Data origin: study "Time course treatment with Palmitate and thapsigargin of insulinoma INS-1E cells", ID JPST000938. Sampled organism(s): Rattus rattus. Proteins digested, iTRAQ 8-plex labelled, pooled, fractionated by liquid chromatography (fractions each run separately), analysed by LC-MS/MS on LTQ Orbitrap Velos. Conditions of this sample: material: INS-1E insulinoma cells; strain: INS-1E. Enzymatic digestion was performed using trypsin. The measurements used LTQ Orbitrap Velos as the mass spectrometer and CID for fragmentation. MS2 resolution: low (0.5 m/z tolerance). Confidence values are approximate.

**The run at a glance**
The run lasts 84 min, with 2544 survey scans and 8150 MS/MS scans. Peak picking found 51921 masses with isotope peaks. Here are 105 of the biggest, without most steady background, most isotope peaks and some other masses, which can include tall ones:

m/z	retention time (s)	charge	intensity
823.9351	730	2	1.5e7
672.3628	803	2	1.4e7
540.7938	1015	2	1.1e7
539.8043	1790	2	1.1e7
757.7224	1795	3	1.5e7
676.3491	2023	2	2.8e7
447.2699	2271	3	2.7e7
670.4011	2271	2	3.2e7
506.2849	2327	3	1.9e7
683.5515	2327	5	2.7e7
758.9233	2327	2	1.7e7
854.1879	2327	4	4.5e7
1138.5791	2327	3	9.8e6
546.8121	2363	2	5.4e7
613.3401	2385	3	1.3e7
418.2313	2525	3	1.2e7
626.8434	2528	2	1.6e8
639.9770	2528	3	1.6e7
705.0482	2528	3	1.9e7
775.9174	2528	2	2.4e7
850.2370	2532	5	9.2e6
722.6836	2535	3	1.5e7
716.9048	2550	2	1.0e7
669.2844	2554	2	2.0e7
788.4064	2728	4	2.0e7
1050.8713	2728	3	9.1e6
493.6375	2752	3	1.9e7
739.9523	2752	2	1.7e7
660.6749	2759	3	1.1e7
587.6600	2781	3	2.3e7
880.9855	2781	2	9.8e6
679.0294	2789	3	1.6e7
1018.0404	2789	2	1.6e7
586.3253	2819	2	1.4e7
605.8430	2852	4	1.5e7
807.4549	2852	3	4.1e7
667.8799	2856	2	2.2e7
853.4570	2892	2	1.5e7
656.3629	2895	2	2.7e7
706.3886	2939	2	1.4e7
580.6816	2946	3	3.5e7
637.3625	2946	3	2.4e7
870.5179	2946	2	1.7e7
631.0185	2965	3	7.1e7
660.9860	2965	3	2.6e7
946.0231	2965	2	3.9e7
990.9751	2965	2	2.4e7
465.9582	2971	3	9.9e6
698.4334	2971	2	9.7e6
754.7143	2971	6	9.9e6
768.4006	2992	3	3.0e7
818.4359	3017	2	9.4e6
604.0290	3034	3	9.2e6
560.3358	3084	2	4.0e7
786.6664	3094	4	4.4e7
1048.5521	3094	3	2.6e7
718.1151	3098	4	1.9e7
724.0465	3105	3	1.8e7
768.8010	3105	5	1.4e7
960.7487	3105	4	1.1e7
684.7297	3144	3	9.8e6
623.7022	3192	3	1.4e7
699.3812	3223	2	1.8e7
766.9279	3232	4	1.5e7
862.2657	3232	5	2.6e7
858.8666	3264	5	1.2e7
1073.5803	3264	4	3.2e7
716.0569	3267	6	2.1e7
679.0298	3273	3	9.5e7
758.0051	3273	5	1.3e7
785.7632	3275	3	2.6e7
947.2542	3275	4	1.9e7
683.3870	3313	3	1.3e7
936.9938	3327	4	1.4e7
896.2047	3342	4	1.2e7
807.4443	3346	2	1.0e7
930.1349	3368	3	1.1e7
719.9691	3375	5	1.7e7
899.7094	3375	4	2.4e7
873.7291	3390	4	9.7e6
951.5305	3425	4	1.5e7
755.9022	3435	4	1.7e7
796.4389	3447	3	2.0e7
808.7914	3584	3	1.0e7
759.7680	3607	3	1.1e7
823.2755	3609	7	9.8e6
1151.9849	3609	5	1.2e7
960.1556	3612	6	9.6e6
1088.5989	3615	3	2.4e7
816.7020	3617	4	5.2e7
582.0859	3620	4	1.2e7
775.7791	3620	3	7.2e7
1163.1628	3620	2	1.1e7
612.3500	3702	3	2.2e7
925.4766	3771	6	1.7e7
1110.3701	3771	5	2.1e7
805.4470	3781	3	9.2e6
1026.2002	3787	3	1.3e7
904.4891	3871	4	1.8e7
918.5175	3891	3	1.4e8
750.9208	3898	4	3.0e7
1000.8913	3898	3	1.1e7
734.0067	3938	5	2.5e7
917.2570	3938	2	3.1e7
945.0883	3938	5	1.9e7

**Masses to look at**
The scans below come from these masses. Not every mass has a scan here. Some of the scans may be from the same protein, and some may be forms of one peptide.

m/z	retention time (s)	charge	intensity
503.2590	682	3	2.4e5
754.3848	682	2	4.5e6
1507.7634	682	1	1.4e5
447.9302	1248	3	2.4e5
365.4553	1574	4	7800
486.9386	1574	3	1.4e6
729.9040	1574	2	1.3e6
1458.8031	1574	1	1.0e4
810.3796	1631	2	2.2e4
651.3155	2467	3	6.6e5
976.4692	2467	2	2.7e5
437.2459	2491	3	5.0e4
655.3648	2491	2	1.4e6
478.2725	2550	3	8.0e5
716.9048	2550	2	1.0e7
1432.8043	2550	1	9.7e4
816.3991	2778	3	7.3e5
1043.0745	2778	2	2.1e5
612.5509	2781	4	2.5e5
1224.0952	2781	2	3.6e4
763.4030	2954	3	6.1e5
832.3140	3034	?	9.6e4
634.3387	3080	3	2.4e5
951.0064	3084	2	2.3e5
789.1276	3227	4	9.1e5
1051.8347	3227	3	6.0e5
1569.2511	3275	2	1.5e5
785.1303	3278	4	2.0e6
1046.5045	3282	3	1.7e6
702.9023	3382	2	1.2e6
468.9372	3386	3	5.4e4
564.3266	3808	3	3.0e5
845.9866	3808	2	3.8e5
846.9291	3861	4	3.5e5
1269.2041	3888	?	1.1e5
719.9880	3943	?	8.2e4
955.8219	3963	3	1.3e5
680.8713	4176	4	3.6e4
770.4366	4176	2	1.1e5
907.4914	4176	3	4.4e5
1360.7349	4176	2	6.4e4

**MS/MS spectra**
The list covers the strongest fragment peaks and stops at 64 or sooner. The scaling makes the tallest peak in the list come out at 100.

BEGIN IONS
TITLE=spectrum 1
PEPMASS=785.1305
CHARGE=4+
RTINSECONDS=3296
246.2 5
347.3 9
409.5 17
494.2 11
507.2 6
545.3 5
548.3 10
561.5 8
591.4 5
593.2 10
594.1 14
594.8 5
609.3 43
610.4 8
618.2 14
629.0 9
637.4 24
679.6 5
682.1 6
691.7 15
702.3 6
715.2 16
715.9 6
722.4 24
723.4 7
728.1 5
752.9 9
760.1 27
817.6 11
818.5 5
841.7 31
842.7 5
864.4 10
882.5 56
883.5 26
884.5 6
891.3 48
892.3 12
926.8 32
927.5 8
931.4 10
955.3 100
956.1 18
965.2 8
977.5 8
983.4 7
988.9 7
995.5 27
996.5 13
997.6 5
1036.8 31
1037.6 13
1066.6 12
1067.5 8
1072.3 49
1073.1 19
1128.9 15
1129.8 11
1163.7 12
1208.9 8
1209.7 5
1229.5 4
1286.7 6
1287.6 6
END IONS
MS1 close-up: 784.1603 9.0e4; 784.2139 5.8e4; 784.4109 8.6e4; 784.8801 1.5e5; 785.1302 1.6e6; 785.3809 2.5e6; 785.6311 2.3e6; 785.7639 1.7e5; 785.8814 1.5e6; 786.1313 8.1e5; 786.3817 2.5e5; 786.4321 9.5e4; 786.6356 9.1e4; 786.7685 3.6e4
Interpretation: (itraq8)-RGEAVPEAAAM(ox)DYVAGYALC(cam)LDM(ox)TAR
ID confidence: high, 99%
From: Oxaloacetate tautomerase FAHD1, mitochondrial (Fahd1, Q6AYQ8, Rattus norvegicus)
Fragment assignments: 246.2 -> y2 | 347.3 -> y3 | 409.5 -> b5++ | 494.2 -> y4 | 591.4 -> y5-H2O | 609.3 -> y5 | 610.4 -> y5 isotope | 629.0 -> b10++ | 679.6 -> y12++ | 702.3 -> b11++ | 722.4 -> y6 | 723.4 -> y6 isotope | 760.1 -> b12++ | 817.6 -> b5 | 818.5 -> b5 isotope | 841.7 -> b13++ | 864.4 -> y7-H2O | 882.5 -> y7 | 883.5 -> y7 isotope | 891.3 -> b14++ | 926.8 -> b15++ | 955.3 -> b16++ | 995.5 -> y8 | 996.5 -> y8 isotope | 1036.8 -> b17++ | 1066.6 -> y9 | 1067.5 -> y9 isotope | 1072.3 -> b18++ | 1128.9 -> b19++ | 1208.9 -> b20++ | 1286.7 -> y11 | 1287.6 -> y11 isotope

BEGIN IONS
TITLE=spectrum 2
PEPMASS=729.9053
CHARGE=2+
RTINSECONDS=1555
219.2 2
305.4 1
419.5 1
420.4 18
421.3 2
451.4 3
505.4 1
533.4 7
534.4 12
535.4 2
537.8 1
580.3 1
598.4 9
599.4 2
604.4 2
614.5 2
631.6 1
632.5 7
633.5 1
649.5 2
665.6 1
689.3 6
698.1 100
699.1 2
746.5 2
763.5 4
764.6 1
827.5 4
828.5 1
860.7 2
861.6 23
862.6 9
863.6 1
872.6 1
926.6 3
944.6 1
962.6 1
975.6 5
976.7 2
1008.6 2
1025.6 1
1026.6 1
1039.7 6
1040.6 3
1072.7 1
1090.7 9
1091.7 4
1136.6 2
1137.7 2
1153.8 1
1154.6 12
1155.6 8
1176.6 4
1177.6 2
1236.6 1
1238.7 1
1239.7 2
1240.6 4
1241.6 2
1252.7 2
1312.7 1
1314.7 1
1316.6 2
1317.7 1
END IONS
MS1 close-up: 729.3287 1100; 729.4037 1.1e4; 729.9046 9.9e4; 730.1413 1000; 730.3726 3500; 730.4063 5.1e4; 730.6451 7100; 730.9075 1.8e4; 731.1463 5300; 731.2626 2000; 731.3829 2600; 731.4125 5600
Interpretation: (itraq8)-DLVNDM(ox)K(itraq8)
ID confidence: high, 99%
From: Annexin A5 (Anxa5, P14668, Rattus norvegicus)
Fragment assignments: 420.4 -> b1 | 421.3 -> b1 isotope | 451.4 -> y1 | 533.4 -> b2 | 598.4 -> y2 | 599.4 -> y2 isotope | 632.5 -> b3 | 633.5 -> b3 isotope | 746.5 -> b4 | 827.5 -> y4 | 828.5 -> y4 isotope | 861.6 -> b5 | 862.6 -> b5 isotope | 926.6 -> y5 | 1008.6 -> b6 | 1039.7 -> y6 | 1040.6 -> y6 isotope

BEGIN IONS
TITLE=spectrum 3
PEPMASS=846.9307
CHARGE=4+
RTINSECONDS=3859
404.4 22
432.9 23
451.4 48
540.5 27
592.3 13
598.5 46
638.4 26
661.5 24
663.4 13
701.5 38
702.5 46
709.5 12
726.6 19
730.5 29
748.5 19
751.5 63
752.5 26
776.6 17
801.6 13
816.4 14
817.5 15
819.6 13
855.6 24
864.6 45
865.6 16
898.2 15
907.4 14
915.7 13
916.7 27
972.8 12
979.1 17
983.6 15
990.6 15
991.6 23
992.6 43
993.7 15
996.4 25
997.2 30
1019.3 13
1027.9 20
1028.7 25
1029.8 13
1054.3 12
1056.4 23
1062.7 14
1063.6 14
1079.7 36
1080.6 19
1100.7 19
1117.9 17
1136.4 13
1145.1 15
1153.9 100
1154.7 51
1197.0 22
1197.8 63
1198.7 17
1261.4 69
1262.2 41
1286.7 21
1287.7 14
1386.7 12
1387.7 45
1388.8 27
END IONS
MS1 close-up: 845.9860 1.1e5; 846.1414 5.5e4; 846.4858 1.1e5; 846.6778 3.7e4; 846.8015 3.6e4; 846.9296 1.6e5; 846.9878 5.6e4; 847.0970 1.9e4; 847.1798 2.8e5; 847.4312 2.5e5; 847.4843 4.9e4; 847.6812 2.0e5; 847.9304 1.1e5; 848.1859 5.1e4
Interpretation: (itraq8)-VSM(ox)ILQSPAFC(cam)EELESM(ox)IQEQFK(itraq8)
ID confidence: high, 99%
From: Alpha-adducin (Add1, Q63028, Rattus norvegicus)
Fragment assignments: 404.4 -> b1 | 451.4 -> y1 | 598.5 -> y2 | 638.4 -> b3 | 726.6 -> y3 | 730.5 -> y9++ | 751.5 -> b4 | 752.5 -> b4 isotope | 855.6 -> y4 | 864.6 -> b5 | 865.6 -> b5 isotope | 898.2 -> b13-H2O++ | 983.6 -> y5 | 992.6 -> b6 | 993.7 -> b6 isotope | 1019.3 -> b15-H2O++ | 1062.7 -> b16-H2O++ or b7-NH3 | 1079.7 -> b7 | 1080.6 -> b7 isotope | 1153.9 -> y16++ | 1197.0 -> y17++ | 1261.4 -> y18++

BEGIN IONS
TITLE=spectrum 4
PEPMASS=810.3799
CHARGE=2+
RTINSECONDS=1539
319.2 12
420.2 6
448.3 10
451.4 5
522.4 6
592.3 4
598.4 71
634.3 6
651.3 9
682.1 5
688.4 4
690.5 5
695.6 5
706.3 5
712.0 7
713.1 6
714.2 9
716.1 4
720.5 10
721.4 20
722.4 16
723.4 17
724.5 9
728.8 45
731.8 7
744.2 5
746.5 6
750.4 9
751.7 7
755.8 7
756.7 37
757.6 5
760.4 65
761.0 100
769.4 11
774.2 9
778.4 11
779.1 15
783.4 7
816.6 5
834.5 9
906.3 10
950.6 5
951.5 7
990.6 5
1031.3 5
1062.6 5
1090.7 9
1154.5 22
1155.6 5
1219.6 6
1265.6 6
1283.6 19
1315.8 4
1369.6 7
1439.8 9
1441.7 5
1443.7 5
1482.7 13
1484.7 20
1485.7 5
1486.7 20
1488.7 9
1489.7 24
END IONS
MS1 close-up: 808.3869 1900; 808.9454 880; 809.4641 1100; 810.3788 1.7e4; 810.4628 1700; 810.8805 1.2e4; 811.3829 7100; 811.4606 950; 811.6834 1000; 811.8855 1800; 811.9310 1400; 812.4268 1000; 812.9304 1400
Interpretation: none found

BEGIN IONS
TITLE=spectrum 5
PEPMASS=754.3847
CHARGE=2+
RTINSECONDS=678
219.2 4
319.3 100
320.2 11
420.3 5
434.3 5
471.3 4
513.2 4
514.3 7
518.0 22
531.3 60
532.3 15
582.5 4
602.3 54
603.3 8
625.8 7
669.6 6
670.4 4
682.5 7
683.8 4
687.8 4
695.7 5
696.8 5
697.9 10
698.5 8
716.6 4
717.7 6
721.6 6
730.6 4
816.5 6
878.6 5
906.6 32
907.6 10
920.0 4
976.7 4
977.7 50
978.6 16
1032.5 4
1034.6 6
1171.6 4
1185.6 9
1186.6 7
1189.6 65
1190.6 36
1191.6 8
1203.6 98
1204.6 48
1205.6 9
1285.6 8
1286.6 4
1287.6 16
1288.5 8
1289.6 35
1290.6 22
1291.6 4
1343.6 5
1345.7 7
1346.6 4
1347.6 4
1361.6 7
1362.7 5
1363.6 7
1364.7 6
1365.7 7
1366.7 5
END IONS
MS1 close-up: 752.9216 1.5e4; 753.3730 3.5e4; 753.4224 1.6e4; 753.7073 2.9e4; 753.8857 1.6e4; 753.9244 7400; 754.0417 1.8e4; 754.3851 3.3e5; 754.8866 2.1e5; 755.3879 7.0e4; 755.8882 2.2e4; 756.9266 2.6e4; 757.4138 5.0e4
Interpretation: (ac)-AGSSEK(itraq8)APDSGR
ID confidence: high, 99%
From: Phosphoribosyl transferase domain containing 1 (Prtfdc1, A0ABK0LLE0, Rattus norvegicus)
Fragment assignments: 319.3 -> y3 | 434.3 -> y4 | 513.2 -> y5-H2O | 514.3 -> y5-NH3 | 518.0 -> y7++ | 531.3 -> y5 | 532.3 -> y5 isotope | 582.5 -> y8++ | 602.3 -> y6 | 603.3 -> y6 isotope | 669.6 -> y10++ | 697.9 -> y11++ | 878.6 -> a6 | 906.6 -> b6 | 907.6 -> b6 isotope | 977.7 -> b7 | 978.6 -> b7 isotope | 1034.6 -> y7 | 1171.6 -> b9-H2O | 1189.6 -> b9 | 1190.6 -> b9 isotope

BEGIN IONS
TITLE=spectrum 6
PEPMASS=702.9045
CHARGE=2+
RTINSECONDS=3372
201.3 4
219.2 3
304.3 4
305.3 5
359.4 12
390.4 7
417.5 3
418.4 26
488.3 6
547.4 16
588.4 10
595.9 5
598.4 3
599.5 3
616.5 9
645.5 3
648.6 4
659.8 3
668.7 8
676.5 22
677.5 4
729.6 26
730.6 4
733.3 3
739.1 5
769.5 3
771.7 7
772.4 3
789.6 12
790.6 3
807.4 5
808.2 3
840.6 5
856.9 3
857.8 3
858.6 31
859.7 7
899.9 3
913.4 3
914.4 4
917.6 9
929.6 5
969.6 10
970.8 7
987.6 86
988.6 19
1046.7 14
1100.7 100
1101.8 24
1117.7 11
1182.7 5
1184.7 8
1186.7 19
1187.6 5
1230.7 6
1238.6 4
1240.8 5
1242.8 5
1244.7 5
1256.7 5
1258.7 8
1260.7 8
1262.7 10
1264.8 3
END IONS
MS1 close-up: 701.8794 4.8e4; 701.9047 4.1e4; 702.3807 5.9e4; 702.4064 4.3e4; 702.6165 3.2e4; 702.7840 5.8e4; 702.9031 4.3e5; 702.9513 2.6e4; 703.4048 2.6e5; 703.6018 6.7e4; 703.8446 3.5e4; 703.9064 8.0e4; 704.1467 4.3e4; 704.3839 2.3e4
Interpretation: (itraq8)-IEELQEALR
ID confidence: high, 99%
From: Protein Hook homolog 3 (Hook3, A0A8I5ZWS4, Rattus norvegicus)
Fragment assignments: 359.4 -> y3 | 390.4 -> a1 | 418.4 -> b1 | 488.3 -> y4 | 547.4 -> b2 | 598.4 -> y5-H2O | 599.5 -> y5-NH3 | 616.5 -> y5 | 648.6 -> a3 | 676.5 -> b3 | 677.5 -> b3 isotope | 729.6 -> y6 | 730.6 -> y6 isotope | 789.6 -> b4 | 790.6 -> b4 isotope | 840.6 -> y7-H2O | 858.6 -> y7 | 859.7 -> y7 isotope | 917.6 -> b5 | 969.6 -> y8-H2O | 987.6 -> y8 | 988.6 -> y8 isotope | 1046.7 -> b6 | 1100.7 -> b7-NH3 | 1101.8 -> b7-NH3 isotope | 1117.7 -> b7 | 1230.7 -> b8

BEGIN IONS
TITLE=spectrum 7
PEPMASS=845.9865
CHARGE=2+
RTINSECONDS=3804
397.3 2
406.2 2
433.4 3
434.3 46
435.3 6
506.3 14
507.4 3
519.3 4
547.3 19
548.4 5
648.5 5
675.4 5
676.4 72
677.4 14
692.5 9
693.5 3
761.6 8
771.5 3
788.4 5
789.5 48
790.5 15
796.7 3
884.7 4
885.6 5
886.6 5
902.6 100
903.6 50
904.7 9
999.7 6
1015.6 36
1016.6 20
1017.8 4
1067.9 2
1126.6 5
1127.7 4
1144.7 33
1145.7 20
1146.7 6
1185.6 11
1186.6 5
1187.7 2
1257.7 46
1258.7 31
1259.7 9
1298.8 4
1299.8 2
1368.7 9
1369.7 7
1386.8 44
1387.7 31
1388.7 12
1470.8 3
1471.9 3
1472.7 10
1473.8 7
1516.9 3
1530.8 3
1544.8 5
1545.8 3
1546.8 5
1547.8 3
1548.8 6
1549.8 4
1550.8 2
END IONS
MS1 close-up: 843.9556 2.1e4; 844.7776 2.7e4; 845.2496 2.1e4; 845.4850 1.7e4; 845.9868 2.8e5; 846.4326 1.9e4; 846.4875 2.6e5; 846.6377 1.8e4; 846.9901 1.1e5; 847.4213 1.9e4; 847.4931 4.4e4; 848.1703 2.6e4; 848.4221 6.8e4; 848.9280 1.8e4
Interpretation: (itraq8)-EIEIPLGELFAR
ID confidence: high, 99%
From: F-box protein 41 (Fbxo41, A0A0G2K9A9, Rattus norvegicus)
Fragment assignments: 406.2 -> a1 | 434.3 -> b1 | 435.3 -> b1 isotope | 506.3 -> y4 | 507.4 -> y4 isotope | 519.3 -> a2 | 547.3 -> b2 | 548.4 -> b2 isotope | 648.5 -> a3 | 675.4 -> y6-NH3 | 676.4 -> b3 | 677.4 -> b3 isotope | 692.5 -> y6 | 693.5 -> y6 isotope | 761.6 -> a4 | 771.5 -> b4-H2O | 788.4 -> y7-NH3 | 789.5 -> b4 | 790.5 -> b4 isotope | 885.6 -> y8-NH3 | 886.6 -> b5 | 902.6 -> y8 | 903.6 -> y8 isotope | 999.7 -> b6 | 1015.6 -> y9 | 1016.6 -> y9 isotope | 1126.6 -> y10-H2O | 1144.7 -> y10 | 1145.7 -> y10 isotope | 1185.6 -> b8 | 1186.6 -> b8 isotope | 1257.7 -> y11 | 1258.7 -> y11 isotope | 1298.8 -> b9 | 1299.8 -> b9 isotope | 1516.9 -> b11

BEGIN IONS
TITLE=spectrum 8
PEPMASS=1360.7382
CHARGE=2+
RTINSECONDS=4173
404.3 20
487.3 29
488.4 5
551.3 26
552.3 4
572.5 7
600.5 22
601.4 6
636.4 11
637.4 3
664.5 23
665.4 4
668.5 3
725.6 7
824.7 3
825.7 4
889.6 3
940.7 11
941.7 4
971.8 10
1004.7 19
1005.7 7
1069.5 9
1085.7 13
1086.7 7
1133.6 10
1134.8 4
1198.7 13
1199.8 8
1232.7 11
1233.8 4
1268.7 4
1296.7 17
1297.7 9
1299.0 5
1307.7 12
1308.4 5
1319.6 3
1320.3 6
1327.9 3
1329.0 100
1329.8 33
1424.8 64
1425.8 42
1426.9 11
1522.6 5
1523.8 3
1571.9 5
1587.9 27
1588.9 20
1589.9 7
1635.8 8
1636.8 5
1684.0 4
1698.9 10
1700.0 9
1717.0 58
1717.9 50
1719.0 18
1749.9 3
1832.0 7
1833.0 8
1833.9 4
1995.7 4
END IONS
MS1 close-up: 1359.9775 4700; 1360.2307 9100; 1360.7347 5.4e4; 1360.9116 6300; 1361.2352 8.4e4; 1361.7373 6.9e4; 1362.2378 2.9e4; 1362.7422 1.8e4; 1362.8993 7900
Interpretation: (itraq8)-VM(ox)IPQDEYPEINFVGLLIGPR
ID confidence: high, 99%
From: Splicing factor 1 (Sf1, F1LM37, Rattus norvegicus)
Fragment assignments: 404.3 -> b1 | 551.3 -> b2 | 552.3 -> b2 isotope | 636.4 -> a3 | 664.5 -> b3 | 665.4 -> b3 isotope | 668.5 -> y6 | 725.6 -> y7 | 824.7 -> y8 | 889.6 -> b5 | 971.8 -> y9 or y17-H2O++ | 1004.7 -> b6 | 1005.7 -> b6 isotope | 1085.7 -> y10 | 1086.7 -> y10 isotope | 1133.6 -> b7 | 1134.8 -> b7 isotope | 1198.7 -> y11 | 1199.8 -> y11 isotope | 1268.7 -> a8 | 1296.7 -> b8 | 1297.7 -> b8 isotope | 1327.9 -> y12 | 1424.8 -> y13 | 1425.8 -> y13 isotope | 1587.9 -> y14 | 1588.9 -> y14 isotope | 1635.8 -> b11 | 1636.8 -> b11 isotope | 1698.9 -> y15-H2O | 1717.0 -> y15 | 1717.9 -> y15 isotope | 1749.9 -> b12 | 1832.0 -> y16 | 1833.0 -> y16 isotope

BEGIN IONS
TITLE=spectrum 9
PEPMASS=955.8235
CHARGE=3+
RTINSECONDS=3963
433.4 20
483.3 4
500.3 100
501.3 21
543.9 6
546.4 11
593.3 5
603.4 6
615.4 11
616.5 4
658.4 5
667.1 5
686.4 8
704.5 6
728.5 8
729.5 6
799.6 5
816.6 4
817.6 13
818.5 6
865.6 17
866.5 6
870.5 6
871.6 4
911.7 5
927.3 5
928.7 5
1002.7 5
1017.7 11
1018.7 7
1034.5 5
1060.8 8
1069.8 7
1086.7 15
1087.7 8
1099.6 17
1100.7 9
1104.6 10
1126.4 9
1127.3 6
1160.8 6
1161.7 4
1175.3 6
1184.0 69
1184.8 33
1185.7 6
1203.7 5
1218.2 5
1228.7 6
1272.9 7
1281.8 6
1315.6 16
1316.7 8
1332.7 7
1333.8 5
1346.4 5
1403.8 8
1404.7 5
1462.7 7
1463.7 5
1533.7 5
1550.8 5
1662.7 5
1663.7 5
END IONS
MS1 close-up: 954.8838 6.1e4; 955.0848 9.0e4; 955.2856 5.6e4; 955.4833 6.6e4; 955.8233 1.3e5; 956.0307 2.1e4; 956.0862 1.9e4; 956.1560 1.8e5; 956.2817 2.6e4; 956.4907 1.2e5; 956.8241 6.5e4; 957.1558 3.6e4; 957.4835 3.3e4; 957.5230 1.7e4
Interpretation: (itraq8)-QIGTIEASVEAFSEFSHLDPVER
ID confidence: high, 99%
From: AT hook containing transcription factor 1 (Ahctf1, A0A0G2K160, Rattus norvegicus)
Fragment assignments: 433.4 -> b1 or y7++ | 483.3 -> y4-NH3 | 500.3 -> y4 | 501.3 -> y4 isotope | 546.4 -> b2 | 603.4 -> b3 | 615.4 -> y5 | 616.5 -> y5 isotope | 658.4 -> y11++ | 686.4 -> b4-H2O | 704.5 -> b4 | 728.5 -> y6 | 799.6 -> b5-H2O | 817.6 -> b5 | 818.5 -> b5 isotope | 865.6 -> y7 | 866.5 -> y7 isotope | 928.7 -> b6-H2O | 1017.7 -> b7 | 1018.7 -> b7 isotope | 1060.8 -> b17-H2O++ | 1069.8 -> b17++ | 1086.7 -> b8-H2O | 1099.6 -> y9 | 1100.7 -> y9 isotope | 1104.6 -> b8 | 1126.4 -> b18++ | 1160.8 -> y21++ | 1184.0 -> b19++ | 1203.7 -> b9 | 1228.7 -> y10 | 1281.8 -> b21++ | 1315.6 -> y11 | 1316.7 -> y11 isotope | 1332.7 -> b10 | 1333.8 -> b10 isotope | 1346.4 -> b22++ | 1403.8 -> b11 | 1404.7 -> b11 isotope | 1462.7 -> y12 | 1463.7 -> y12 isotope | 1533.7 -> y13 | 1550.8 -> b12 | 1662.7 -> y14 | 1663.7 -> y14 isotope

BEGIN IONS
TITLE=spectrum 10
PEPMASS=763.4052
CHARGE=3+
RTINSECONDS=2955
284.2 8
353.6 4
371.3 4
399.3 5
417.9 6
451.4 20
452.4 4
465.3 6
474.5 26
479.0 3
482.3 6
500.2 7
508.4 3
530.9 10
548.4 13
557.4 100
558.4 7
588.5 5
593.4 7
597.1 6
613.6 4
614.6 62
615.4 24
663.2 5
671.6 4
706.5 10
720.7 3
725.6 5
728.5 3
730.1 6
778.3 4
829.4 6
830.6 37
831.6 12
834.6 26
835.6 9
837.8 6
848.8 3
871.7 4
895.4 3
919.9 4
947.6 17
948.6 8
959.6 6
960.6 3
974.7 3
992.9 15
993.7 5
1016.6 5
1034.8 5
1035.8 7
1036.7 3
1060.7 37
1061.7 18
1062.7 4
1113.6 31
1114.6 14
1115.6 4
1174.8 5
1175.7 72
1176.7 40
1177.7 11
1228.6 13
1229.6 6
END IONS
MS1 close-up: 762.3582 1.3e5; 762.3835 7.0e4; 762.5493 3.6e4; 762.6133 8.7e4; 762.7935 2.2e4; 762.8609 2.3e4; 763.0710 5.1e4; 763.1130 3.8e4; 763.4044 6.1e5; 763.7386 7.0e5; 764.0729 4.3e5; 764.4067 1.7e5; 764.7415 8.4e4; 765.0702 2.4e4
Interpretation: (itraq8)-C(cam)QLQLLDPGESEYK(itraq8)
ID confidence: high, 99%
From: Poly [ADP-ribose] polymerase (Parp3, A0A8I5ZLL0, Rattus norvegicus)
Fragment assignments: 451.4 -> y1 | 452.4 -> y1 isotope | 465.3 -> b1 | 474.5 -> b5++ | 530.9 -> b6++ | 548.4 -> y7-H2O++ | 557.4 -> y7++ | 588.5 -> b7++ | 593.4 -> b2 | 614.6 -> y2 | 615.4 -> y2 isotope | 671.6 -> y9++ | 706.5 -> b3 | 730.1 -> b10++ | 830.6 -> y4 | 831.6 -> y4 isotope | 834.6 -> b4 | 835.6 -> b4 isotope | 848.8 -> y12++ | 947.6 -> b5 | 948.6 -> b5 isotope | 959.6 -> y5 | 960.6 -> y5 isotope | 1016.6 -> y6 | 1060.7 -> b6 | 1061.7 -> b6 isotope | 1113.6 -> y7 | 1114.6 -> y7 isotope | 1175.7 -> b7 | 1176.7 -> b7 isotope | 1228.6 -> y8 | 1229.6 -> y8 isotope

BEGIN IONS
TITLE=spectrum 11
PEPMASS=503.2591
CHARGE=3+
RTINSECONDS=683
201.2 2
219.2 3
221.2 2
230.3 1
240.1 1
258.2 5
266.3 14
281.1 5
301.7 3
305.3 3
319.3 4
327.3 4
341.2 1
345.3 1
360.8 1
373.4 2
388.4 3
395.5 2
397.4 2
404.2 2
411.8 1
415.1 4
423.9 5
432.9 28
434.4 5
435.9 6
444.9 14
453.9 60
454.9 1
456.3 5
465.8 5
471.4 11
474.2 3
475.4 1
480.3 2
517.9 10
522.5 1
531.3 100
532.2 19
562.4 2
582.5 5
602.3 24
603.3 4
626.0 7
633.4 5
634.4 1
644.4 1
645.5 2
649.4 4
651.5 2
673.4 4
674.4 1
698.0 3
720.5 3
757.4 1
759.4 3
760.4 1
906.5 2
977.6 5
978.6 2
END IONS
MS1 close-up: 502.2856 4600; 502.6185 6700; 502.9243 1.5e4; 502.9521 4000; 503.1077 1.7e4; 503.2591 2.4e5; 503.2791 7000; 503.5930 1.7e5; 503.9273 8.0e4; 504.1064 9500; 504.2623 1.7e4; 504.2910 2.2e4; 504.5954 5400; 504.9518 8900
The same neutral mass as scan 5, at another charge and at about the same time. Recurring here: that scan's b7, y3, y4, y5, y6, y7++, y8++ and y11++.
Interpretation: (ac)-AGSSEK(itraq8)APDSGR
ID confidence: high, 99%
From: Phosphoribosyl transferase domain containing 1 (Prtfdc1, A0ABK0LLE0, Rattus norvegicus)
Fragment assignments: 258.2 -> b3 | 266.3 -> y5++ | 301.7 -> y6++ | 319.3 -> y3 | 327.3 -> b4-H2O | 434.4 -> y4 | 444.9 -> b6-H2O++ | 453.9 -> b6++ | 456.3 -> b5-H2O | 474.2 -> b5 | 480.3 -> b7-H2O++ | 517.9 -> y7++ | 531.3 -> y5 | 532.2 -> y5 isotope | 582.5 -> y8++ | 602.3 -> y6 | 603.3 -> y6 isotope | 626.0 -> y9++ | 698.0 -> y11++ | 977.6 -> b7 | 978.6 -> b7 isotope

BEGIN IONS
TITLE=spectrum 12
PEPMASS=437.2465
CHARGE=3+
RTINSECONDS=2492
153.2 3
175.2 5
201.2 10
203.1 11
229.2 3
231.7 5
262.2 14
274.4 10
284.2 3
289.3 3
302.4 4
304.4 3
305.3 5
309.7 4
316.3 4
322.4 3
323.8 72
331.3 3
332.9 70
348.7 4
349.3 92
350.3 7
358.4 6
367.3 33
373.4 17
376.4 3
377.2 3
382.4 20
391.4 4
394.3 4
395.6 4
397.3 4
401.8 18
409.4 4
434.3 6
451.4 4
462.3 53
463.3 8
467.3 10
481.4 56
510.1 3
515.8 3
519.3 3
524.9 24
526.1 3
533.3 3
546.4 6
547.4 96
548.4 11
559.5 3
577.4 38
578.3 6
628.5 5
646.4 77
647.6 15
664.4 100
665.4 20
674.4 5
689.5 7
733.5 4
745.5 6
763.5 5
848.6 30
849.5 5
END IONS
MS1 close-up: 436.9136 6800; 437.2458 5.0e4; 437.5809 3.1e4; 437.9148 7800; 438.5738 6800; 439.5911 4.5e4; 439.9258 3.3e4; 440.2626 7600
Interpretation: (itraq8)-ELVSDISSR
ID confidence: high, 99%
From: AT hook containing transcription factor 1 (Ahctf1, A0A0G2K160, Rattus norvegicus)
Fragment assignments: 175.2 -> y1 | 231.7 -> y4++ | 262.2 -> y2 | 274.4 -> b2++ | 289.3 -> y5++ | 323.8 -> b3++ or y6-H2O++ | 331.3 -> y3-H2O | 332.9 -> y6++ | 349.3 -> y3 | 350.3 -> y3 isotope | 367.3 -> b4++ | 373.4 -> y7-H2O++ | 382.4 -> y7++ | 434.3 -> b1 | 462.3 -> y4 | 463.3 -> y4 isotope | 481.4 -> b6++ | 524.9 -> b7++ | 547.4 -> b2 | 548.4 -> b2 isotope | 577.4 -> y5 | 578.3 -> y5 isotope | 646.4 -> b3 | 647.6 -> b3 isotope | 664.4 -> y6 | 665.4 -> y6 isotope | 733.5 -> b4 | 745.5 -> y7-H2O | 763.5 -> y7 | 848.6 -> b5 | 849.5 -> b5 isotope

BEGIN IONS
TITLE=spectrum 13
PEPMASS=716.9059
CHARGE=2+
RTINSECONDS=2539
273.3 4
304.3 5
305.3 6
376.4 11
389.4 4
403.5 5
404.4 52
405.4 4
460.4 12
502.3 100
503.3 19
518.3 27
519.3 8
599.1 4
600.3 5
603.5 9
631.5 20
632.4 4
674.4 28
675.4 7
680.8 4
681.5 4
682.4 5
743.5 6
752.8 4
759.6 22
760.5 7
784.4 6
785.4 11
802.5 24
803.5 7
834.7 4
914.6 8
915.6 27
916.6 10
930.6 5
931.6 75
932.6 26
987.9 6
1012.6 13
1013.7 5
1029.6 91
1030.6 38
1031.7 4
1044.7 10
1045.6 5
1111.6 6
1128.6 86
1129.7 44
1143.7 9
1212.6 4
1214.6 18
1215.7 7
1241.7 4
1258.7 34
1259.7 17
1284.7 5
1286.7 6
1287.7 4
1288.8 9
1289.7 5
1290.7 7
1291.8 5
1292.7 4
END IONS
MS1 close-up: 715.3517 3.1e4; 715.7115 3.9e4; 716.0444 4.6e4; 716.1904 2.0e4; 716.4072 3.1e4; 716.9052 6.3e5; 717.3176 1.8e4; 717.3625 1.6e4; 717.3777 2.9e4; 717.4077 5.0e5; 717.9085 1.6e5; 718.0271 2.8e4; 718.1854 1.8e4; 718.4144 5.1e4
Interpretation: (itraq8)-VNLQGDIVDR
ID confidence: high, 99%
From: Alpha-adducin (Add1, Q63028, Rattus norvegicus)
Fragment assignments: 273.3 -> y2-NH3 | 376.4 -> a1 | 389.4 -> y3 | 404.4 -> b1 | 405.4 -> b1 isotope | 502.3 -> y4 | 503.3 -> y4 isotope | 518.3 -> b2 | 519.3 -> b2 isotope | 600.3 -> y5-NH3 | 603.5 -> a3 | 631.5 -> b3 | 632.4 -> b3 isotope | 674.4 -> y6 | 675.4 -> y6 isotope | 759.6 -> b4 | 760.5 -> b4 isotope | 784.4 -> y7-H2O | 785.4 -> y7-NH3 | 802.5 -> y7 | 803.5 -> y7 isotope | 914.6 -> b6-NH3 | 915.6 -> y8 | 916.6 -> y8 isotope | 931.6 -> b6 | 932.6 -> b6 isotope | 1012.6 -> y9-NH3 | 1013.7 -> y9-NH3 isotope | 1029.6 -> y9 | 1030.6 -> y9 isotope | 1044.7 -> b7 | 1045.6 -> b7 isotope | 1143.7 -> b8 | 1241.7 -> b9-NH3 | 1258.7 -> b9 | 1259.7 -> b9 isotope

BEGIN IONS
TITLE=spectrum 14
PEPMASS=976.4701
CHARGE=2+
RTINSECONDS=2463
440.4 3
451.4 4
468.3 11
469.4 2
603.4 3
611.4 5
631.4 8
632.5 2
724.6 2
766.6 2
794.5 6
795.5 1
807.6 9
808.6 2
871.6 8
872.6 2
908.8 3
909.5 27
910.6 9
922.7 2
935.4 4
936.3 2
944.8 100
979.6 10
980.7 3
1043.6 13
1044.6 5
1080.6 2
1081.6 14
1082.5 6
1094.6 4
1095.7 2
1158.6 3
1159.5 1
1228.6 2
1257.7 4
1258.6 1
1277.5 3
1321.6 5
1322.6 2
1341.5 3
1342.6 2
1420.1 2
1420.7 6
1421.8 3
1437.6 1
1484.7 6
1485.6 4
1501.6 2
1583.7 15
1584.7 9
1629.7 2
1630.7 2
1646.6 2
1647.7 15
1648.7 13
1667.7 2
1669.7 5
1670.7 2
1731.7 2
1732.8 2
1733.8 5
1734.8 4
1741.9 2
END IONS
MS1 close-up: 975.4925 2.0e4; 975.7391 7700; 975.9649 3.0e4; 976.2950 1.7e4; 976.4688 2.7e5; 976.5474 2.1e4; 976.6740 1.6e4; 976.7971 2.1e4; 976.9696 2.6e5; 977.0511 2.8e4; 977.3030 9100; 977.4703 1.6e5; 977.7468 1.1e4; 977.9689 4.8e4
Interpretation: (itraq8)-YYYDGDM(ox)IC(cam)K(itraq8)
ID confidence: high, 99%
From: GA binding protein transcription factor subunit alpha (Gabpa, D4ACQ9, Rattus norvegicus)
Fragment assignments: 440.4 -> a1 | 451.4 -> y1 | 468.3 -> b1 | 469.4 -> b1 isotope | 603.4 -> a2 | 611.4 -> y2 | 631.4 -> b2 | 632.5 -> b2 isotope | 724.6 -> y3 | 766.6 -> a3 | 794.5 -> b3 | 795.5 -> b3 isotope | 871.6 -> y4 | 872.6 -> y4 isotope | 909.5 -> b4 | 910.6 -> b4 isotope | 1043.6 -> y6 | 1044.6 -> y6 isotope | 1081.6 -> b6 | 1082.5 -> b6 isotope | 1158.6 -> y7 | 1159.5 -> y7 isotope | 1228.6 -> b7 | 1321.6 -> y8 | 1322.6 -> y8 isotope | 1341.5 -> b8 | 1342.6 -> b8 isotope | 1501.6 -> b9

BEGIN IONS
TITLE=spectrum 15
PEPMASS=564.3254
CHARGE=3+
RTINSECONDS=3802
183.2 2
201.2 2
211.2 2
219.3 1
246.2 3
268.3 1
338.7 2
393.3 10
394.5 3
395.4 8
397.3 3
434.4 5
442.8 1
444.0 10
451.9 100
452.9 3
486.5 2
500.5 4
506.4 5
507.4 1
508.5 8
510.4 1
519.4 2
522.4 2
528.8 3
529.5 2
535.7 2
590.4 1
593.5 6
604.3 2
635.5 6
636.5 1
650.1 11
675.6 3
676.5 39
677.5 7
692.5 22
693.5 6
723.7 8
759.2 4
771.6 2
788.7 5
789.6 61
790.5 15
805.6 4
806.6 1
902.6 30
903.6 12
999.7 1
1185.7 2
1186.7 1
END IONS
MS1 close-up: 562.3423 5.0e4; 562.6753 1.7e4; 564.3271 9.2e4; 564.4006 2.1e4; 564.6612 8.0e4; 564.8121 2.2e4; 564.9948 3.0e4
The same neutral mass as scan 7, in a different charge state and at about the same time. Recurring here: that scan's b1, b3, b4, b6, b8, y4, y6 and y8.
Interpretation: (itraq8)-EIEIPLGELFAR
ID confidence: high, 99%
From: F-box protein 41 (Fbxo41, A0A0G2K9A9, Rattus norvegicus)
Fragment assignments: 246.2 -> y2 | 393.3 -> y3 | 395.4 -> b4++ | 434.4 -> b1 | 444.0 -> b5++ | 451.9 -> y8++ | 500.5 -> b6++ | 506.4 -> y4 | 507.4 -> y4 isotope | 508.5 -> y9++ | 519.4 -> a2 | 593.5 -> b8++ | 635.5 -> y5 | 636.5 -> y5 isotope | 650.1 -> b9++ | 676.5 -> b3 | 677.5 -> b3 isotope | 692.5 -> y6 | 693.5 -> y6 isotope | 723.7 -> b10++ | 759.2 -> b11++ | 771.6 -> b4-H2O | 789.6 -> b4 | 790.5 -> b4 isotope | 805.6 -> y7 | 806.6 -> y7 isotope | 902.6 -> y8 | 903.6 -> y8 isotope | 999.7 -> b6 | 1185.7 -> b8 | 1186.7 -> b8 isotope

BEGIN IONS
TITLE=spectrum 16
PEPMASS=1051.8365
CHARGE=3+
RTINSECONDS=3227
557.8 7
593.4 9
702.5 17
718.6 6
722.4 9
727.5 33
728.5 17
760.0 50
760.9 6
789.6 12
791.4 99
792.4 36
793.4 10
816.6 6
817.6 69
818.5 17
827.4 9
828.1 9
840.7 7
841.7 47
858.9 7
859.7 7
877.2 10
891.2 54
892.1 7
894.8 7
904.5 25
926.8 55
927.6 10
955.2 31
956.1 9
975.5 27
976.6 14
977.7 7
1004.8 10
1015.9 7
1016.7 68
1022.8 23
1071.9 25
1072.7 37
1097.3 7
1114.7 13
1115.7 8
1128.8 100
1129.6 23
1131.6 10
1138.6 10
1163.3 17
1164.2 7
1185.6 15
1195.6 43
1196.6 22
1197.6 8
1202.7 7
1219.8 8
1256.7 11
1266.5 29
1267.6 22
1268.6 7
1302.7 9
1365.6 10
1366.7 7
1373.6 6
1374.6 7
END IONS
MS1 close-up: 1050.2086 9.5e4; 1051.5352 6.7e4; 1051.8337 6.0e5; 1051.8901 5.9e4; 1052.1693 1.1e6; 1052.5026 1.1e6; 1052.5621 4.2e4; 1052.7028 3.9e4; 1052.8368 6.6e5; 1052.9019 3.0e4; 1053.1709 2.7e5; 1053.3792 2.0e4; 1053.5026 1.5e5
Relative to scan 1, the neutral mass is about 15.99 Da heavier. Recurring here: scan 1's b11++, b12++, b13++, b14++, b15++, b16++, b18++ and b19++. Shifted by that mass: that scan's y11 to 1302.7.
Interpretation: (itraq8)-RGEAVPEAAAM(ox)DYVAGYALC(cam)LDM(diox)TAR
ID confidence: fairly high, 85%
From: Oxaloacetate tautomerase FAHD1, mitochondrial (Fahd1, Q6AYQ8, Rattus norvegicus)
Fragment assignments: 557.8 -> b8++ | 593.4 -> b9++ | 702.5 -> b11++ | 718.6 -> b4 | 760.0 -> b12++ | 789.6 -> a5 | 817.6 -> b5 | 841.7 -> b13++ | 891.2 -> b14++ | 926.8 -> b15++ | 955.2 -> b16++ | 1071.9 -> b18++ | 1114.7 -> b8 | 1115.7 -> b8 isotope | 1128.8 -> b19++ | 1185.6 -> b9 | 1256.7 -> b10 | 1302.7 -> y11 | 1373.6 -> y12

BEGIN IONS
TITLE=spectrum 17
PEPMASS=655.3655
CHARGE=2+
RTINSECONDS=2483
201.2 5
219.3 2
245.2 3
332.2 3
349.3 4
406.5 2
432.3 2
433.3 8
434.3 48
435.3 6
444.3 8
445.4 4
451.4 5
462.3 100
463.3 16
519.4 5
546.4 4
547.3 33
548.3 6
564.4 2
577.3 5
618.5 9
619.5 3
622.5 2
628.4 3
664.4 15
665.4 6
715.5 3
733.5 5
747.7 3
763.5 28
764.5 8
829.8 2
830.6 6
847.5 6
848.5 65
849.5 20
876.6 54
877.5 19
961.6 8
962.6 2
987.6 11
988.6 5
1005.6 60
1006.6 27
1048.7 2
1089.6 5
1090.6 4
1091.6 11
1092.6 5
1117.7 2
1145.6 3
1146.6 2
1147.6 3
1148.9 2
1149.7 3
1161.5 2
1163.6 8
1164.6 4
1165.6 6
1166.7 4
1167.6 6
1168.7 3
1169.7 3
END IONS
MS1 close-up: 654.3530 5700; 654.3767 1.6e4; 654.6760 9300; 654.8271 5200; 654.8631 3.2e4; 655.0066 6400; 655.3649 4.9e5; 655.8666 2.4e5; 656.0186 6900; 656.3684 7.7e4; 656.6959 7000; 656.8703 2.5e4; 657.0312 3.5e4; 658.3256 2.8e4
Same neutral mass as scan 12, at another charge and at about the same time. Recurring here: scan 12's b2, b4, b5, y3, y4, y5, y6 and y7.
Interpretation: (itraq8)-ELVSDISSR
ID confidence: high, 99%
From: AT hook containing transcription factor 1 (Ahctf1, A0A0G2K160, Rattus norvegicus)
Fragment assignments: 245.2 -> y2-NH3 | 332.2 -> y3-NH3 | 349.3 -> y3 | 434.3 -> b1 | 435.3 -> b1 isotope | 444.3 -> y4-H2O | 462.3 -> y4 | 463.3 -> y4 isotope | 519.4 -> a2 | 547.3 -> b2 | 548.3 -> b2 isotope | 577.3 -> y5 | 618.5 -> a3 | 628.4 -> b3-H2O | 664.4 -> y6 | 665.4 -> y6 isotope | 715.5 -> b4-H2O | 733.5 -> b4 | 763.5 -> y7 | 764.5 -> y7 isotope | 830.6 -> b5-H2O | 848.5 -> b5 | 849.5 -> b5 isotope | 876.6 -> y8 | 877.5 -> y8 isotope | 961.6 -> b6 | 962.6 -> b6 isotope | 1048.7 -> b7 | 1117.7 -> b8-H2O

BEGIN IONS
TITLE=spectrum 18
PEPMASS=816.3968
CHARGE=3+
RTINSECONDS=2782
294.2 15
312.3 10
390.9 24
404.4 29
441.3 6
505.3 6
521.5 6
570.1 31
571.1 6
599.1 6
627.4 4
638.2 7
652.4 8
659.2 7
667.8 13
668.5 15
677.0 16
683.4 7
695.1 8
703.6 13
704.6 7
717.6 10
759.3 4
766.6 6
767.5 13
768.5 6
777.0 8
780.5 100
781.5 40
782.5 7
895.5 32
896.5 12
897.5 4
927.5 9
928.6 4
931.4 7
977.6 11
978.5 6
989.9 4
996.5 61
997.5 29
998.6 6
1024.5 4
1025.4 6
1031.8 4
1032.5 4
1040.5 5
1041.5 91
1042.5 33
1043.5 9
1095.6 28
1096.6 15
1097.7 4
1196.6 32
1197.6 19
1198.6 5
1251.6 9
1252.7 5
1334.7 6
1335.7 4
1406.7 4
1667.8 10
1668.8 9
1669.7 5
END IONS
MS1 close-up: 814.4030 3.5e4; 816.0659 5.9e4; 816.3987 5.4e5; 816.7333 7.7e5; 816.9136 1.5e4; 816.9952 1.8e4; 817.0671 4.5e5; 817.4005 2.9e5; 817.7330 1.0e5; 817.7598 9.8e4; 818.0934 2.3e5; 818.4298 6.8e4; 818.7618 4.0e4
Interpretation: (itraq8)-VTM(ox)DC(cam)NPLTVTDPIEEHR
ID confidence: high, 99%
From: Kinesin-like protein KIF2C (Kif2c, Q62909, Rattus norvegicus)
Fragment assignments: 294.2 -> y2-H2O | 312.3 -> y2 | 390.9 -> y6++ | 404.4 -> b1 | 441.3 -> y3 | 505.3 -> b2 | 570.1 -> b7++ or y4 | 599.1 -> y10++ | 652.4 -> b3 | 667.8 -> b9-H2O++ | 677.0 -> b9++ | 683.4 -> y5 | 695.1 -> y12-H2O++ | 703.6 -> y12++ | 717.6 -> b10-H2O++ | 767.5 -> b4 | 768.5 -> b4 isotope | 777.0 -> b11++ | 780.5 -> y6 | 781.5 -> y6 isotope | 895.5 -> y7 | 896.5 -> y7 isotope | 927.5 -> b5 | 928.6 -> b5 isotope | 996.5 -> y8 | 997.5 -> y8 isotope | 1024.5 -> b6-NH3 | 1041.5 -> b6 | 1042.5 -> b6 isotope | 1095.6 -> y9 | 1096.6 -> y9 isotope | 1196.6 -> y10 | 1197.6 -> y10 isotope | 1251.6 -> b8 | 1252.7 -> b8 isotope | 1334.7 -> b9-H2O | 1406.7 -> y12 | 1667.8 -> b12 | 1668.8 -> b12 isotope

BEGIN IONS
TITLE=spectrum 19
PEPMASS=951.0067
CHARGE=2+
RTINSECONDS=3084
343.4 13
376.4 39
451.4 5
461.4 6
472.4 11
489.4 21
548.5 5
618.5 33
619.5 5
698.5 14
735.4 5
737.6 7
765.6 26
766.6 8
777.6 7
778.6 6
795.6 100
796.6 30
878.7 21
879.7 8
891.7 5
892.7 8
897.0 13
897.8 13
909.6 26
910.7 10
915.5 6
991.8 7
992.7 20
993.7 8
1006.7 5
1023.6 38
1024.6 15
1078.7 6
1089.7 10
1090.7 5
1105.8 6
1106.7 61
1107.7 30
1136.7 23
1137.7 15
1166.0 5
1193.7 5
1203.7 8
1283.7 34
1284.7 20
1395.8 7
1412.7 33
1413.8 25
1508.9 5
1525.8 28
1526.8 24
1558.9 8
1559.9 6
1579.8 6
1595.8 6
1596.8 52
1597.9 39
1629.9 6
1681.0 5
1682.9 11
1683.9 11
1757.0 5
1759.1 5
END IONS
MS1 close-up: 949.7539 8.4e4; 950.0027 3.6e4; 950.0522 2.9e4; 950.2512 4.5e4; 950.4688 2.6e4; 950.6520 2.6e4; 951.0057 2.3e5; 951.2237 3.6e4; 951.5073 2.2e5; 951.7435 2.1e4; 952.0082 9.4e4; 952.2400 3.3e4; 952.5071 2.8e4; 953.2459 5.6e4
Interpretation: (itraq8)-AIEFLNNPPEEAPR
ID confidence: high, 99%
From: La-related protein 7 (Larp7, Q5XI01, Rattus norvegicus)
Fragment assignments: 343.4 -> y3 | 376.4 -> b1 | 461.4 -> a2 | 472.4 -> y4 | 489.4 -> b2 | 618.5 -> b3 | 619.5 -> b3 isotope | 698.5 -> y6 | 737.6 -> a4 | 765.6 -> b4 | 766.6 -> b4 isotope | 777.6 -> y7-H2O | 795.6 -> y7 | 796.6 -> y7 isotope | 878.7 -> b5 | 879.7 -> b5 isotope | 891.7 -> y8-H2O | 892.7 -> y8-NH3 | 909.6 -> y8 | 910.7 -> y8 isotope | 992.7 -> b6 | 993.7 -> b6 isotope | 1006.7 -> y9-NH3 | 1023.6 -> y9 | 1024.6 -> y9 isotope | 1078.7 -> a7 | 1089.7 -> b7-NH3 | 1090.7 -> b7-NH3 isotope | 1106.7 -> b7 | 1107.7 -> b7 isotope | 1136.7 -> y10 | 1137.7 -> y10 isotope | 1203.7 -> b8 | 1283.7 -> y11 | 1284.7 -> y11 isotope | 1395.8 -> y12-NH3 | 1412.7 -> y12 | 1413.8 -> y12 isotope | 1508.9 -> y13-NH3 | 1525.8 -> y13 | 1526.8 -> y13 isotope | 1558.9 -> b11 | 1559.9 -> b11 isotope | 1629.9 -> b12

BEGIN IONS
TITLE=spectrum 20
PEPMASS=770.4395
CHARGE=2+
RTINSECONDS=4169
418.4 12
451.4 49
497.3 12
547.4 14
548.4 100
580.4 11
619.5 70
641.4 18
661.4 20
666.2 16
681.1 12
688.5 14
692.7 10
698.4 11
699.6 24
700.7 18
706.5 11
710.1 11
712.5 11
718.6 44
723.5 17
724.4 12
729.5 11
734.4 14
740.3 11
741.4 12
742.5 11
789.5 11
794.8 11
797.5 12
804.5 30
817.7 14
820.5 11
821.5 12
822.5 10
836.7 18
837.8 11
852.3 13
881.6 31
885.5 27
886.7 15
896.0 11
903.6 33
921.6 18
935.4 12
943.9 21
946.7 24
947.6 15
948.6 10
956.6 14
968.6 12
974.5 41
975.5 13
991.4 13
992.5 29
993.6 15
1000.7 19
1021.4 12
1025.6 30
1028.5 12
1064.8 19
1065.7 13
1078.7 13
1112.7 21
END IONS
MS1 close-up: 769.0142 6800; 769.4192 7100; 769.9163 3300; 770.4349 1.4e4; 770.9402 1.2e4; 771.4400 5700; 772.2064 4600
Interpretation: no reliable match

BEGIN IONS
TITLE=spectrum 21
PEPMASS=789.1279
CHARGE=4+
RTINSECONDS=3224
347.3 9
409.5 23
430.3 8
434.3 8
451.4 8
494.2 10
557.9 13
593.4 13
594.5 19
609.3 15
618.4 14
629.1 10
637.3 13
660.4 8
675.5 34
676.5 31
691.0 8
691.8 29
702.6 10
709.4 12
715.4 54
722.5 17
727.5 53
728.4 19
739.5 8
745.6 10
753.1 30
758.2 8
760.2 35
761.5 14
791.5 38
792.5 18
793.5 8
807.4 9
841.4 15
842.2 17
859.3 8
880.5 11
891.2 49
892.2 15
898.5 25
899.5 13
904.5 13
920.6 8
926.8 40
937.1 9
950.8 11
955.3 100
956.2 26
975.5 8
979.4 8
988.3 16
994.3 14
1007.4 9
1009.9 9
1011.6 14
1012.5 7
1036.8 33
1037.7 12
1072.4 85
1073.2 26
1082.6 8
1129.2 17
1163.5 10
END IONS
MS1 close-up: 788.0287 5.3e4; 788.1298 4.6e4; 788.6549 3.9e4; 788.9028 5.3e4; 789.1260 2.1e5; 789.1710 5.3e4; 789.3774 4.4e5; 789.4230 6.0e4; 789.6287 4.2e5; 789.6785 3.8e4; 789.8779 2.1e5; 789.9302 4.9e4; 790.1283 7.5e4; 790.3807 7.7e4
Same neutral mass as scan 16, in a different charge state and at about the same time. The peaks in common include that scan's b9++, b11++, b12++, b13++, b14++, b15++, b16++ and b18++.
Interpretation: (itraq8)-RGEAVPEAAAM(ox)DYVAGYALC(cam)LDM(diox)TAR
ID confidence: fairly high, 85%
From: Oxaloacetate tautomerase FAHD1, mitochondrial (Fahd1, Q6AYQ8, Rattus norvegicus)
Fragment assignments: 347.3 -> y3 | 409.5 -> b5++ | 557.9 -> b8++ | 593.4 -> b9++ | 629.1 -> b10++ | 702.6 -> b11++ | 760.2 -> b12++ | 841.4 -> b13++ | 891.2 -> b14++ | 898.5 -> y7 | 899.5 -> y7 isotope | 926.8 -> b15++ | 955.3 -> b16++ | 1011.6 -> y8 or y18-H2O++ | 1036.8 -> b17++ | 1072.4 -> b18++ | 1082.6 -> y9

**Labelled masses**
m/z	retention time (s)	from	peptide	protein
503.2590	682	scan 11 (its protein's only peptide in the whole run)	(ac)-AGSSEK(itraq8)APDSGR	Prtfdc1 (rests on one peptide)
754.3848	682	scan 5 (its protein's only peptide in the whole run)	(ac)-AGSSEK(itraq8)APDSGR	Prtfdc1 (rests on one peptide)
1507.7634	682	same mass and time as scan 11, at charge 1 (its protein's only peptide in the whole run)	(ac)-AGSSEK(itraq8)APDSGR	Prtfdc1 (rests on one peptide)
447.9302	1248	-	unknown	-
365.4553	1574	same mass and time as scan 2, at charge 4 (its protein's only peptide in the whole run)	(itraq8)-DLVNDM(ox)K(itraq8)	Anxa5 (rests on one peptide)
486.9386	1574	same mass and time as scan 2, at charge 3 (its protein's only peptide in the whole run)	(itraq8)-DLVNDM(ox)K(itraq8)	Anxa5 (rests on one peptide)
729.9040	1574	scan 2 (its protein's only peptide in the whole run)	(itraq8)-DLVNDM(ox)K(itraq8)	Anxa5 (rests on one peptide)
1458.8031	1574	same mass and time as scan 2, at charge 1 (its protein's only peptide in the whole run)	(itraq8)-DLVNDM(ox)K(itraq8)	Anxa5 (rests on one peptide)
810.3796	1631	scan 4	unknown	-
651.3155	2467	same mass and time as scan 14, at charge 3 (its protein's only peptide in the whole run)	(itraq8)-YYYDGDM(ox)IC(cam)K(itraq8)	Gabpa (rests on one peptide)
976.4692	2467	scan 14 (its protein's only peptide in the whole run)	(itraq8)-YYYDGDM(ox)IC(cam)K(itraq8)	Gabpa (rests on one peptide)
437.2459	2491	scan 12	(itraq8)-ELVSDISSR	Ahctf1
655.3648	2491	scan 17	(itraq8)-ELVSDISSR	Ahctf1
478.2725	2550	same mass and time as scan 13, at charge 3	(itraq8)-VNLQGDIVDR	Add1
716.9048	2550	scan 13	(itraq8)-VNLQGDIVDR	Add1
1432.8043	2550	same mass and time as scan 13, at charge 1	(itraq8)-VNLQGDIVDR	Add1
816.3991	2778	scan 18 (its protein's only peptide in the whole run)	(itraq8)-VTM(ox)DC(cam)NPLTVTDPIEEHR	Kif2c (rests on one peptide)
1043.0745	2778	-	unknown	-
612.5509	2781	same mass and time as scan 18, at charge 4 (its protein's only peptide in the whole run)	(itraq8)-VTM(ox)DC(cam)NPLTVTDPIEEHR	Kif2c (rests on one peptide)
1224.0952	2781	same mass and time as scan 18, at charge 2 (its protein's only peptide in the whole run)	(itraq8)-VTM(ox)DC(cam)NPLTVTDPIEEHR	Kif2c (rests on one peptide)
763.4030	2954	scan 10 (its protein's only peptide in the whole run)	(itraq8)-C(cam)QLQLLDPGESEYK(itraq8)	Parp3 (rests on one peptide)
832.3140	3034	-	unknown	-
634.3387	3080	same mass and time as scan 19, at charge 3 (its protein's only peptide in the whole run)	(itraq8)-AIEFLNNPPEEAPR	Larp7 (rests on one peptide)
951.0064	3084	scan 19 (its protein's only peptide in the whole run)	(itraq8)-AIEFLNNPPEEAPR	Larp7 (rests on one peptide)
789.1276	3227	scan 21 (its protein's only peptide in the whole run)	(itraq8)-RGEAVPEAAAM(ox)DYVAGYALC(cam)LDM(diox)TAR	Fahd1 (rests on one peptide)
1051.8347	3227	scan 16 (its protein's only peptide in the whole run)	(itraq8)-RGEAVPEAAAM(ox)DYVAGYALC(cam)LDM(diox)TAR	Fahd1 (rests on one peptide)
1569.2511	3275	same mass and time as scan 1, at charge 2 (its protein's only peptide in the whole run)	(itraq8)-RGEAVPEAAAM(ox)DYVAGYALC(cam)LDM(ox)TAR	Fahd1 (rests on one peptide)
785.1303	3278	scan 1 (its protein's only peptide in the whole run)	(itraq8)-RGEAVPEAAAM(ox)DYVAGYALC(cam)LDM(ox)TAR	Fahd1 (rests on one peptide)
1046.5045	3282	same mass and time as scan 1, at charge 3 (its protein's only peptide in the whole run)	(itraq8)-RGEAVPEAAAM(ox)DYVAGYALC(cam)LDM(ox)TAR	Fahd1 (rests on one peptide)
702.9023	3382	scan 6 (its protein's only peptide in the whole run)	(itraq8)-IEELQEALR	Hook3 (rests on one peptide)
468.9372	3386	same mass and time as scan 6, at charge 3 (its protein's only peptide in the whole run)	(itraq8)-IEELQEALR	Hook3 (rests on one peptide)
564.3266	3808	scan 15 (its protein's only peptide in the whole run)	(itraq8)-EIEIPLGELFAR	Fbxo41 (rests on one peptide)
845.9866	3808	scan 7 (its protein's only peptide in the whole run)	(itraq8)-EIEIPLGELFAR	Fbxo41 (rests on one peptide)
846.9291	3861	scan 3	(itraq8)-VSM(ox)ILQSPAFC(cam)EELESM(ox)IQEQFK(itraq8)	Add1
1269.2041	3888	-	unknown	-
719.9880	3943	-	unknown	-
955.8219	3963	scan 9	(itraq8)-QIGTIEASVEAFSEFSHLDPVER	Ahctf1
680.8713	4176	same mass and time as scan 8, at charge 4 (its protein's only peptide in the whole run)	(itraq8)-VM(ox)IPQDEYPEINFVGLLIGPR	Sf1 (rests on one peptide)
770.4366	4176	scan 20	unknown	-
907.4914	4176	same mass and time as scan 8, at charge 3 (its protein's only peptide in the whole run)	(itraq8)-VM(ox)IPQDEYPEINFVGLLIGPR	Sf1 (rests on one peptide)
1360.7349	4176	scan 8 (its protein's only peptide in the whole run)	(itraq8)-VM(ox)IPQDEYPEINFVGLLIGPR	Sf1 (rests on one peptide)

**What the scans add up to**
- Scans 3 and 13: 2 peptides of Alpha-adducin (Add1, Q63028, Rattus norvegicus). These scans cover residues 58-80 and 200-209 of its 735 residues.
- Scans 9, 12 and 17: 2 peptides of AT hook containing transcription factor 1 (Ahctf1, A0A0G2K160, Rattus norvegicus). These scans cover residues 1457-1479 and 2189-2197 of its 2312 residues.